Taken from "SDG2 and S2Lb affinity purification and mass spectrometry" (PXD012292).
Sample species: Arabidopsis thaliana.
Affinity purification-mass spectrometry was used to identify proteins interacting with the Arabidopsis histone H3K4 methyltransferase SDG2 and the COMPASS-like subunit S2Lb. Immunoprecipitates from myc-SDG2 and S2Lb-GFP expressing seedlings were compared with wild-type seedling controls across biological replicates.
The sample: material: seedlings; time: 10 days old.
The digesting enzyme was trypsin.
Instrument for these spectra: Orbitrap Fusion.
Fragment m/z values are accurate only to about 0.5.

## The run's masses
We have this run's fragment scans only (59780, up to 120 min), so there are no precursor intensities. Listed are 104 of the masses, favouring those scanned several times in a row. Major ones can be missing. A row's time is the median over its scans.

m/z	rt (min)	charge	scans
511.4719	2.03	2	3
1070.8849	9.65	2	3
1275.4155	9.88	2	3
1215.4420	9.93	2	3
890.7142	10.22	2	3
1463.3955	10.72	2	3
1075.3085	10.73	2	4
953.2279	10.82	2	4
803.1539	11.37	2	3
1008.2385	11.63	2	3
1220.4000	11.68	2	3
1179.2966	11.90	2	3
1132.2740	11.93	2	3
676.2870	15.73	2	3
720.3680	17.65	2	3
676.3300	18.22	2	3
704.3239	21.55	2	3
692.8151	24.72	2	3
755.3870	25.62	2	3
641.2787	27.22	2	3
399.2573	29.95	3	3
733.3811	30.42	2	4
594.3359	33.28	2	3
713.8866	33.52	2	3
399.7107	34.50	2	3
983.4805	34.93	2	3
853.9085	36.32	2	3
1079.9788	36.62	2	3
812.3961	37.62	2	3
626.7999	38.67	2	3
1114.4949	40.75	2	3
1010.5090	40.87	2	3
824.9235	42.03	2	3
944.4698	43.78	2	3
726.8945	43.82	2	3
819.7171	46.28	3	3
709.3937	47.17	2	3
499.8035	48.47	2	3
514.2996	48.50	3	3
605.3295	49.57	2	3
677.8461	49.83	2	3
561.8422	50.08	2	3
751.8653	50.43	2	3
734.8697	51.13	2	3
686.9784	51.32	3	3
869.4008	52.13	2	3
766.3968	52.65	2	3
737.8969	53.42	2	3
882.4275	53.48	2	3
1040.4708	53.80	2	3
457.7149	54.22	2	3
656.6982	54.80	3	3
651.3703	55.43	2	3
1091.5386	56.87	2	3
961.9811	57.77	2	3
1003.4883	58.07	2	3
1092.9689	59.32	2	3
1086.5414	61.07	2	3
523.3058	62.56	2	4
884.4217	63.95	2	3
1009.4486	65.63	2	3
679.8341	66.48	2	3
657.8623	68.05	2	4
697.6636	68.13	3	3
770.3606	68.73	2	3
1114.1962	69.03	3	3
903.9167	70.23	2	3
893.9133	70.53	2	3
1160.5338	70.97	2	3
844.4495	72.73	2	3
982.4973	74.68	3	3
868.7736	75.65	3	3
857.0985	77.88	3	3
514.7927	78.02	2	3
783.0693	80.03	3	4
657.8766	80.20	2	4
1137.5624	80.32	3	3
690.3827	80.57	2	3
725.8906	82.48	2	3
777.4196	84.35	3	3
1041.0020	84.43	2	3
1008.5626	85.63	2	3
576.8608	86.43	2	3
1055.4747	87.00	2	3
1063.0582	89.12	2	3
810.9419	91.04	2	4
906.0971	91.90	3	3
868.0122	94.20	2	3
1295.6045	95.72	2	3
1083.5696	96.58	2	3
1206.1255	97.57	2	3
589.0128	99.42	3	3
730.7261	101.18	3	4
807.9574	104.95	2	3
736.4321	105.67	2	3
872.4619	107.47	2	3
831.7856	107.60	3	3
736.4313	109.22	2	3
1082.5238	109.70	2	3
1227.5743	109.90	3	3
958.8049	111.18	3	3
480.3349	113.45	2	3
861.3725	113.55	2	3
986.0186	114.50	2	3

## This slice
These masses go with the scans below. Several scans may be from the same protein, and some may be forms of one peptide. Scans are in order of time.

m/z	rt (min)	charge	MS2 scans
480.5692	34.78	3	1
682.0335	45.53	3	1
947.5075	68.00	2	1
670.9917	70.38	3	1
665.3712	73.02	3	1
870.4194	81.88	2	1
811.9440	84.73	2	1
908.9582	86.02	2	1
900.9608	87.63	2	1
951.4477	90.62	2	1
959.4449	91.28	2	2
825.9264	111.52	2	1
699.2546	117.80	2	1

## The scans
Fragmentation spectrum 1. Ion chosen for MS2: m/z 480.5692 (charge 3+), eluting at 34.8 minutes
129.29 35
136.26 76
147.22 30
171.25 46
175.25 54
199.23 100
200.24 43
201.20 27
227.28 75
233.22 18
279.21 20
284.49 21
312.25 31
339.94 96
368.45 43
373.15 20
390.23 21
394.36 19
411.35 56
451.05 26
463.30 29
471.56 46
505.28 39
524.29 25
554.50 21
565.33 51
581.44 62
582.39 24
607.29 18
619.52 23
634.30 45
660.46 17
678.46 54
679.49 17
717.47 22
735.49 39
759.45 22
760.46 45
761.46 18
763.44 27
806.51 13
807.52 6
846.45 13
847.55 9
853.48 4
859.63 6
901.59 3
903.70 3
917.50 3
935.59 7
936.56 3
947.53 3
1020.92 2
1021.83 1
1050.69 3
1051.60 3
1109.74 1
ID: (+26.02)-AEYDEAGPGIVHR [probable]
From: Actin-2 (ACT2, Q96292) (or a close relative)
Assigned peaks:
  175.25 y1
  312.25 y2
  411.35 y3
  524.29 y4
  581.44 y5
  678.46 y6
  339.94 y6^2
  735.49 y7
  368.45 y7^2
  806.51 y8
  935.59 y9
  1050.69 y10
  607.29 y11^2
  390.23 b3
  505.28 b4
  634.30 b5
  394.36 y3-17
  917.50 y9-18
  199.23 a2
  227.28 b2 or y6^3
  136.26 imm(Y)
  582.39 y5+i
  679.49 y6+i
  807.52 y8+i
  936.56 y9+i
  1051.60 y10+i

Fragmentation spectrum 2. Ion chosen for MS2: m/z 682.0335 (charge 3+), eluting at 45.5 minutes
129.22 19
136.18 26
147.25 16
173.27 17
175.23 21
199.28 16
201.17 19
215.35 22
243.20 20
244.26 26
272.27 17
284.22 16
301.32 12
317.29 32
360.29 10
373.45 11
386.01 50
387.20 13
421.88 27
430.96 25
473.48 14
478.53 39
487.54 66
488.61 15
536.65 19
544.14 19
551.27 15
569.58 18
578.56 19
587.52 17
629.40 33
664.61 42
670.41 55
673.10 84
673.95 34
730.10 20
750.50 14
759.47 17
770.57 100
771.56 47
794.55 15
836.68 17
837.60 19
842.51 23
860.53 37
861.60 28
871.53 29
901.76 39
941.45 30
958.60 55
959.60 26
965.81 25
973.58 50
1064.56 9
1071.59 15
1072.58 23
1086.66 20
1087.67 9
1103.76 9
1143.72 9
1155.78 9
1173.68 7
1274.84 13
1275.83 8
ID: IRDSSAETLLSTPWPSRK [secure]
From: Protein ABCI7, chloroplastic (ABCI7, Q9LQK7)
Assigned peaks:
  147.25 y1
  244.26 y4^2
  770.57 y6
  386.01 y6^2
  871.53 y7
  958.60 y8
  1071.59 y9
  536.65 y9^2
  759.47 b7
  860.53 b8
  430.96 b8^2
  973.58 b9
  487.54 b9^2
  1086.66 b10
  544.14 b10^2
  1173.68 b11
  587.52 b11^2
  1274.84 b12
  129.22 y1-18
  842.51 b8-18
  478.53 b9-18^2
  578.56 b11-18^2
  771.56 y6+i
  959.60 y8+i
  1087.67 b10+i
  1275.83 b12+i

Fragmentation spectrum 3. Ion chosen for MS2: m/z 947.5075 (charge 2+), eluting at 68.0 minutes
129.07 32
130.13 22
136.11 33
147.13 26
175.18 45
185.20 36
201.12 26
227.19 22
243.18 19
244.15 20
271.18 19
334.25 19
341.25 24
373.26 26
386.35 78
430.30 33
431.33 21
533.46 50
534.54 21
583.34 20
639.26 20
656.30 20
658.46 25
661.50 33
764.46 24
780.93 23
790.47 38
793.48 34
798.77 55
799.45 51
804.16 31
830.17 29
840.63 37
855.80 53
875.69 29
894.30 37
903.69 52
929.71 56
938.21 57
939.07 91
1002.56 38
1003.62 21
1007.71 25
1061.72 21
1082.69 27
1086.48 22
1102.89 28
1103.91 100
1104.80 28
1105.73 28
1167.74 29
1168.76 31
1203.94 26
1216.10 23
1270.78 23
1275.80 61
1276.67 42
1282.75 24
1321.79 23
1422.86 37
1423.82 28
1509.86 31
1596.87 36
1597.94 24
ID: ALISSFGSEVIEKFPNR [secure]
From: Protein ABCI7, chloroplastic (ABCI7, Q9LQK7)
Assigned peaks:
  175.18 y1
  386.35 y3
  533.46 y4
  661.50 y5
  790.47 y6
  903.69 y7
  1002.56 y8
  1275.80 y11
  1422.86 y12
  1509.86 y13
  1596.87 y14
  855.80 y15^2
  185.20 b2
  271.18 y2-18
  658.46 b7-18
  534.54 y4+i
  1003.62 y8+i
  1276.67 y11+i
  1423.82 y12+i
  1597.94 y14+i

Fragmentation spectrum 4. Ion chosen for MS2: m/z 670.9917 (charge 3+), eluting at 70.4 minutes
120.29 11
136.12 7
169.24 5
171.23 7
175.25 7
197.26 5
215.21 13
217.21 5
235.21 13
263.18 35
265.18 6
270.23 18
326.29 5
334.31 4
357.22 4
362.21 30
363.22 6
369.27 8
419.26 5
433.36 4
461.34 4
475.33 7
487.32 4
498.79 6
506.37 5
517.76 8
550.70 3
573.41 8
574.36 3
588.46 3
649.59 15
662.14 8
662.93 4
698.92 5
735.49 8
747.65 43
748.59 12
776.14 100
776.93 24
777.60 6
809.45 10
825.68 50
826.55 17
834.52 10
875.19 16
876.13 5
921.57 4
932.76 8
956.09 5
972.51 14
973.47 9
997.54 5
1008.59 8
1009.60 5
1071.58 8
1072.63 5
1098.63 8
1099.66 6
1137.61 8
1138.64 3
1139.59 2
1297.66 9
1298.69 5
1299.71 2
ID: FDVVGPVC(+57.02)ESADFLGKDR [secure]
From: Diaminopimelate decarboxylase 1, chloroplastic (LYSA1, Q949X7) (or a close relative)
Assigned peaks:
  175.25 y1
  475.33 y4
  588.46 y5
  735.49 y6
  921.57 y8
  1008.59 y9
  1137.61 y10
  1297.66 y11
  649.59 y11^2
  698.92 y12^2
  747.65 y13^2
  776.14 y14^2
  825.68 y15^2
  875.19 y16^2
  932.76 y17^2
  263.18 b2
  362.21 b3
  461.34 b4
  235.21 a2
  334.31 a3
  120.29 imm(F)
  363.22 b3+i
  1009.60 y9+i
  1138.64 y10+i
  1298.69 y11+i

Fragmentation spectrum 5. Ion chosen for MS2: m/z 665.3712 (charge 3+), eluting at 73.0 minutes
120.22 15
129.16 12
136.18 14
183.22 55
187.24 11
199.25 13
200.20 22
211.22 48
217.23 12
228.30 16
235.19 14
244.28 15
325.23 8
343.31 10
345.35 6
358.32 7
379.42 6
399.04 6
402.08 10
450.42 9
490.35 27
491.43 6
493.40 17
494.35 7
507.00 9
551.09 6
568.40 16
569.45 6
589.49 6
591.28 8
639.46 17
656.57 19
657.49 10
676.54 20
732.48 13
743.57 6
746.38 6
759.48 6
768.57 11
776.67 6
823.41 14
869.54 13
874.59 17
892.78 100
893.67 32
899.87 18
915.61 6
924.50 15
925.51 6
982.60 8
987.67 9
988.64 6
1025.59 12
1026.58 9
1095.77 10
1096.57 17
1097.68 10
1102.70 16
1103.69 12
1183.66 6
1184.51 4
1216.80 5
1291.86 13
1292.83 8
ID: (+26.02)-IAPEEHPVLLTEAPLNPK [probable]
From: Actin-2 (ACT2, Q96292) (or a close relative)
Assigned peaks:
  244.28 y2
  358.32 y3
  568.40 y5
  639.46 y6
  768.57 y7
  869.54 y8
  982.60 y9
  1095.77 y10
  1291.86 y12
  892.78 y16^2
  211.22 b2
  450.42 b8^2
  507.00 b9^2
  924.50 b17^2
  129.16 y1-18
  915.61 b17-18^2
  183.22 a2
  569.45 y5+i
  1292.83 y12+i

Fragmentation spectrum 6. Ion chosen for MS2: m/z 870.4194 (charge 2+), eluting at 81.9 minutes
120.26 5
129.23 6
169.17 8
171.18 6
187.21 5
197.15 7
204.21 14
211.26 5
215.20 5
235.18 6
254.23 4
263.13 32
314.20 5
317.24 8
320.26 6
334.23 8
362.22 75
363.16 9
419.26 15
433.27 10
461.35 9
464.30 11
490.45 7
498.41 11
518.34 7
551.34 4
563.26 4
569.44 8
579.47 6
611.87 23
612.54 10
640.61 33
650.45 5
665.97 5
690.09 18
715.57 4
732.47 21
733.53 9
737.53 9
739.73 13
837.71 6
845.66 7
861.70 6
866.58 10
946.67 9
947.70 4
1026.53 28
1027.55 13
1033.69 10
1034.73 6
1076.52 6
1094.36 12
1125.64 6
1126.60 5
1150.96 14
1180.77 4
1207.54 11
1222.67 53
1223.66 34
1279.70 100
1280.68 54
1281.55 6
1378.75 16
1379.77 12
Relative to scan 4, this peptide measures about 271.13 Da lighter. The peaks in common include that scan's b2, b3 and b4. Shifted by that mass: that scan's y4 to 204.21 (y2 here), y5 to 317.24 (y3 here), y6 to 464.30 (y4 here), y8 to 650.45 (y6 here), y9 to 737.53 (y7 here).
ID: FDVVGPVC(+57.02)ESADFLGK [secure]
From: Diaminopimelate decarboxylase 1, chloroplastic (LYSA1, Q949X7) (or a close relative)
Assigned peaks:
  204.21 y2
  317.24 y3
  464.30 y4
  579.47 y5
  650.45 y6
  737.53 y7
  866.58 y8
  1026.53 y9
  1125.64 y10
  563.26 y10^2
  1222.67 y11
  611.87 y11^2
  1279.70 y12
  640.61 y12^2
  1378.75 y13
  690.09 y13^2
  739.73 y14^2
  263.13 b2
  362.22 b3
  461.35 b4
  518.34 b5
  129.23 y1-18
  187.21 y2-17
  235.18 a2
  334.23 a3
  433.27 a4
  490.45 a5
  861.70 p-18^2
  363.16 b3+i
  1027.55 y9+i
  1126.60 y10+i
  1223.66 y11+i
  1280.68 y12+i
  1379.77 y13+i

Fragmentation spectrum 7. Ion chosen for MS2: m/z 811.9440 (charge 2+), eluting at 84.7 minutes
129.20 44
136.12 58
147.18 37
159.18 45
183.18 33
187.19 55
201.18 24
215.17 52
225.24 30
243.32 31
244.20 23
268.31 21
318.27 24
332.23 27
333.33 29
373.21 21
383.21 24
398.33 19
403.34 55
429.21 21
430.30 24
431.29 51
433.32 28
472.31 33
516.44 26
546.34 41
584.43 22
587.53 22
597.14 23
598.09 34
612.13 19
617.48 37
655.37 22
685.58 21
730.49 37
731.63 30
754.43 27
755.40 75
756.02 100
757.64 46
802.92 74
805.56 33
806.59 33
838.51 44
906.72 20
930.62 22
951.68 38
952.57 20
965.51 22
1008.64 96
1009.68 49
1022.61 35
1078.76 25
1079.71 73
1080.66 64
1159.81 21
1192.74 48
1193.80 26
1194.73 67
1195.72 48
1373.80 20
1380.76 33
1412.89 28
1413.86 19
ID: LPGYLGEYLALTGQK [secure]
From: Small ribosomal subunit protein mS47 (At4g31810, Q8RXN4)
Assigned peaks:
  147.18 y1
  332.23 y3
  433.32 y4
  546.34 y5
  617.48 y6
  730.49 y7
  1022.61 y9
  1079.71 y10
  1192.74 y11
  597.14 y11^2
  1412.89 y13
  755.40 y14^2
  268.31 b3
  431.29 b4
  129.20 y1-18
  183.18 a2
  403.34 a4
  516.44 a5
  802.92 p-18^2
  136.12 imm(Y)
  1193.80 y11+i
  1413.86 y13+i

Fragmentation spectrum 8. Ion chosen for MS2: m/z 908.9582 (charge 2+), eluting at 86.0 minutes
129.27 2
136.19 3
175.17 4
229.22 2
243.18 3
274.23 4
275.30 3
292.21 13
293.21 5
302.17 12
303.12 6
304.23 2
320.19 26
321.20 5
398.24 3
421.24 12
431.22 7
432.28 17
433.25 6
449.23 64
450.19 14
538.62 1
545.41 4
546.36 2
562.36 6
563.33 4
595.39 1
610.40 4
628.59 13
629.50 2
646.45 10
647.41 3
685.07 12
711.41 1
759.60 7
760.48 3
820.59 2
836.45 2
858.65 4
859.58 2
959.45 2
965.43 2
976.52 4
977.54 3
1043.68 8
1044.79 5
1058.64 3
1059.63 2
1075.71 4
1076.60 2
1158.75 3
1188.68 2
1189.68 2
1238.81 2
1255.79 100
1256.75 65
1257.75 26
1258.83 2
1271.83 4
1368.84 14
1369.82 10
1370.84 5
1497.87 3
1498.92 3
ID: (+42.01)-NYELPDGQVITIGAER [probable]
From: Actin-2 (ACT2, Q96292) (or a close relative)
Assigned peaks:
  175.17 y1
  304.23 y2
  432.28 y4
  646.45 y6
  759.60 y7
  858.65 y8
  1043.68 y10
  1158.75 y11
  1255.79 y12
  628.59 y12^2
  1368.84 y13
  685.07 y13^2
  1497.87 y14
  320.19 b2
  449.23 b3
  562.36 b4
  959.45 b8
  1058.64 b9
  1238.81 y12-17
  302.17 b2-18
  431.22 b3-18
  292.21 a2
  421.24 a3
  136.19 imm(Y)
  433.25 y4+i
  450.19 b3+i
  647.41 y6+i
  760.48 y7+i
  859.58 y8+i
  1044.79 y10+i
  1059.63 b9+i
  1256.75 y12+i
  1369.82 y13+i
  1498.92 y14+i

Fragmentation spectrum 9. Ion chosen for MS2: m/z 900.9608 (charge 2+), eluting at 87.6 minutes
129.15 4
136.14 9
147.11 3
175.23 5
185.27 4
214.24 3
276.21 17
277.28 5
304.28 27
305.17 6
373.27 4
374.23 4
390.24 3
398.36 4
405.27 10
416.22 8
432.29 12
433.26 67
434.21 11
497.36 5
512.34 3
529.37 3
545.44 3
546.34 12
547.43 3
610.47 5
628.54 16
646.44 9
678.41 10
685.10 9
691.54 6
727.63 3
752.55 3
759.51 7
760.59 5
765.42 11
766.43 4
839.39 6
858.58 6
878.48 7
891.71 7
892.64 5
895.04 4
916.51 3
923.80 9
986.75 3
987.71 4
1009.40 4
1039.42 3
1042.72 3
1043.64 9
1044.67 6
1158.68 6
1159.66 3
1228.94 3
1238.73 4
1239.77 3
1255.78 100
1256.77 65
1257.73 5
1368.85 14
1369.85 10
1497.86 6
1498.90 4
Relative to scan 8, this peptide measures about 15.99 Da lighter. Shared peaks include scan 8's y7, y8, y10, y11, y12, y12^2, y13 and y13^2. Moved by the same mass: that scan's b3 to 433.26, b4 to 546.34, b9 to 1042.72.
ID: (+26.02)-NYELPDGQVITIGAER [probable]
From: Actin-2 (ACT2, Q96292) (or a close relative)
Assigned peaks:
  175.23 y1
  432.29 y4
  545.44 y5
  646.44 y6
  759.51 y7
  858.58 y8
  986.75 y9
  1043.64 y10
  1158.68 y11
  1255.78 y12
  628.54 y12^2
  1368.85 y13
  685.10 y13^2
  433.26 b3
  546.34 b4
  1042.72 b9
  416.22 b3-17
  529.37 b4-17
  276.21 a2
  405.27 a3
  304.28 y2 or b2
  136.14 imm(Y)
  434.21 b3+i
  547.43 b4+i
  1044.67 y10+i
  1159.66 y11+i

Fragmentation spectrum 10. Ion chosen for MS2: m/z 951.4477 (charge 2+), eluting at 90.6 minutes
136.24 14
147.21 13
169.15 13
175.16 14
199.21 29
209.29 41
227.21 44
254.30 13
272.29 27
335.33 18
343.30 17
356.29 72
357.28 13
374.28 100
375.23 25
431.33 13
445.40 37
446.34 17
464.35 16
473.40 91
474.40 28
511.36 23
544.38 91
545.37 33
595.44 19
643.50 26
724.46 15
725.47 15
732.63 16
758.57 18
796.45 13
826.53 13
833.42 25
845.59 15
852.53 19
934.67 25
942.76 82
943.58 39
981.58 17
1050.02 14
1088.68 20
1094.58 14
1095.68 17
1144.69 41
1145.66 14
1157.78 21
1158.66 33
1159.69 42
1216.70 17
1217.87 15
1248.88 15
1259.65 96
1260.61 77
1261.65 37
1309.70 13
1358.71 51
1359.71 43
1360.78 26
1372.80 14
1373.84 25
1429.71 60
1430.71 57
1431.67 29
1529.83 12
ID: (+26.02)-LSFVAVDYEQEMETSK [probable]
From: Actin-2 (ACT2, Q96292) (or a close relative)
Assigned peaks:
  147.21 y1
  335.33 y3
  464.35 y4
  595.44 y5
  724.46 y6
  852.53 y7
  981.58 y8
  1144.69 y9
  1259.65 y10
  1358.71 y11
  1429.71 y12
  227.21 b2
  374.28 b3
  473.40 b4
  544.38 b5
  643.50 b6
  758.57 b7
  209.29 b2-18
  356.29 b3-18
  199.21 a2
  445.40 a4
  942.76 p-18^2
  136.24 imm(Y)
  357.28 b3-18+i
  375.23 b3+i
  474.40 b4+i
  545.37 b5+i
  1145.66 y9+i
  1260.61 y10+i
  1359.71 y11+i
  1430.71 y12+i

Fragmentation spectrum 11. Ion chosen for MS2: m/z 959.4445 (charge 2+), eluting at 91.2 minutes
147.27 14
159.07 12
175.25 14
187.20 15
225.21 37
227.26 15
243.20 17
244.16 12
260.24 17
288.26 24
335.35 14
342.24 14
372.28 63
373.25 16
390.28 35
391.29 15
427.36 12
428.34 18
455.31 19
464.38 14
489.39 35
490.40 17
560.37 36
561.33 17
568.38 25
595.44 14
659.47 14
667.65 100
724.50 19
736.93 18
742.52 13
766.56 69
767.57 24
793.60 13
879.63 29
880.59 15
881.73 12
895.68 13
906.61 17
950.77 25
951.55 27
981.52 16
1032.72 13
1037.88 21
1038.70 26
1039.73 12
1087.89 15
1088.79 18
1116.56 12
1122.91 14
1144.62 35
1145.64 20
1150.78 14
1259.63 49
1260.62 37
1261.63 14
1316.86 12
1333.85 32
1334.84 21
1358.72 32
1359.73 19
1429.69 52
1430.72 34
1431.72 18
Relative to scan 10, this peptide measures about 15.99 Da heavier. The peaks in common include that scan's y4, y5, y6, y8, y9, y10, y11 and y12. Moved by the same mass: that scan's b2 to 243.20, b3 to 390.28, b4 to 489.39, b5 to 560.37, b6 to 659.47.
ID: (+42.01)-LSFVAVDYEQEMETSK [probable]
From: Actin-2 (ACT2, Q96292) (or a close relative)
Assigned peaks:
  147.27 y1
  335.35 y3
  464.38 y4
  595.44 y5
  724.50 y6
  981.52 y8
  1144.62 y9
  1259.63 y10
  1358.72 y11
  1429.69 y12
  243.20 b2
  390.28 b3
  489.39 b4
  560.37 b5
  659.47 b6
  225.21 b2-18
  372.28 b3-18
  950.77 p-18^2
  373.25 b3-18+i
  561.33 b5+i
  1145.64 y9+i
  1260.62 y10+i
  1359.73 y11+i
  1430.72 y12+i

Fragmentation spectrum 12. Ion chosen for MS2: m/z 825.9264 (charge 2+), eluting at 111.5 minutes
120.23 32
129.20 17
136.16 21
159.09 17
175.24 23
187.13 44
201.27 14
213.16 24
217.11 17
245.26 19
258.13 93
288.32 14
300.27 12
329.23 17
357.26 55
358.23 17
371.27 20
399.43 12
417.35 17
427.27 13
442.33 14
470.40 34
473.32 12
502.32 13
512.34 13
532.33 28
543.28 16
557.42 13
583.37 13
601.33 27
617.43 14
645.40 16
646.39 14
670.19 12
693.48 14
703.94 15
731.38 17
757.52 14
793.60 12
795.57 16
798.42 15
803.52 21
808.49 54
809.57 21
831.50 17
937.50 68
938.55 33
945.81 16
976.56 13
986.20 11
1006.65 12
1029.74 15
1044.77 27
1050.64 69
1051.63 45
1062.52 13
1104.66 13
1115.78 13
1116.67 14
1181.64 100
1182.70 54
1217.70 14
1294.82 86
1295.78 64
ID: DAAVLMIEYIDEIR [secure]
From: Diaminopimelate decarboxylase 1, chloroplastic (LYSA1, Q949X7) (or a close relative)
Assigned peaks:
  175.24 y1
  288.32 y2
  417.35 y3
  532.33 y4
  645.40 y5
  808.49 y6
  937.50 y7
  1050.64 y8
  1181.64 y9
  1294.82 y10
  187.13 b2
  258.13 b3
  357.26 b4
  470.40 b5
  601.33 b6
  1006.65 b9
  583.37 b6-18
  159.09 a2
  329.23 a4
  442.33 a5
  136.16 imm(Y)
  358.23 b4+i
  809.57 y6+i
  938.55 y7+i
  1051.63 y8+i
  1182.70 y9+i
  1295.78 y10+i

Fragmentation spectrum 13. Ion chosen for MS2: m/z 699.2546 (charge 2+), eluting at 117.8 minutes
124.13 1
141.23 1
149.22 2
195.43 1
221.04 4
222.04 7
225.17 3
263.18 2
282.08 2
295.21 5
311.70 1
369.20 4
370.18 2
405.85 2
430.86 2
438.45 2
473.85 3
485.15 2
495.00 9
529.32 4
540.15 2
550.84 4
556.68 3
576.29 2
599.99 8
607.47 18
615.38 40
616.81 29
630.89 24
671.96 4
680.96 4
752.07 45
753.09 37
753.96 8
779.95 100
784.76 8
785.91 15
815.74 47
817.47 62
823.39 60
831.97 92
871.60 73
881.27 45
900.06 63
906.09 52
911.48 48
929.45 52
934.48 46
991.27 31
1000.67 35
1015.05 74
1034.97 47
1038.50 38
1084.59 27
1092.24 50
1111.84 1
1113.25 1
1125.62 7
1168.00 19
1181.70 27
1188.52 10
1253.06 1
ID: not identified

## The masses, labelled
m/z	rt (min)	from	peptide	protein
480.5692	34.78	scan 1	(+26.02)-AEYDEAGPGIVHR	ACT2 (or a close relative)
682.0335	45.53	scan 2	IRDSSAETLLSTPWPSRK	ABCI7
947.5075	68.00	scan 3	ALISSFGSEVIEKFPNR	ABCI7
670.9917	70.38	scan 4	FDVVGPVC(+57.02)ESADFLGKDR	LYSA1 (or a close relative)
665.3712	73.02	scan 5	(+26.02)-IAPEEHPVLLTEAPLNPK	ACT2 (or a close relative)
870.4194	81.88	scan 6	FDVVGPVC(+57.02)ESADFLGK	LYSA1 (or a close relative)
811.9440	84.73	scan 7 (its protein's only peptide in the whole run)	LPGYLGEYLALTGQK	At4g31810 (rests on one peptide)
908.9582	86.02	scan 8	(+42.01)-NYELPDGQVITIGAER	ACT2 (or a close relative)
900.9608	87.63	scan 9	(+26.02)-NYELPDGQVITIGAER	ACT2 (or a close relative)
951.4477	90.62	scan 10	(+26.02)-LSFVAVDYEQEMETSK	ACT2 (or a close relative)
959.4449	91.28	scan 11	(+42.01)-LSFVAVDYEQEMETSK	ACT2 (or a close relative)
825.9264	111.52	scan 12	DAAVLMIEYIDEIR	LYSA1 (or a close relative)
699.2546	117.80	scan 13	unassigned	-

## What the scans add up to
- Scans 1, 5, 8, 9, 10 and 11: 4 peptides of Actin-2 (ACT2, Q96292). These scans cover residues 98-115, 218-233, 241-256 and 362-374 of its 377 residues. Each could also come from a close relative.
- Scans 2 and 3: 2 peptides of Protein ABCI7, chloroplastic (ABCI7, Q9LQK7). These scans cover residues 70-87 and 445-461 of its 475 residues.
- Scans 4, 6 and 12: 3 peptides of Diaminopimelate decarboxylase 1, chloroplastic (LYSA1, Q949X7). These scans cover residues 277-290 and 404-421 of its 484 residues. Each could also come from a close relative.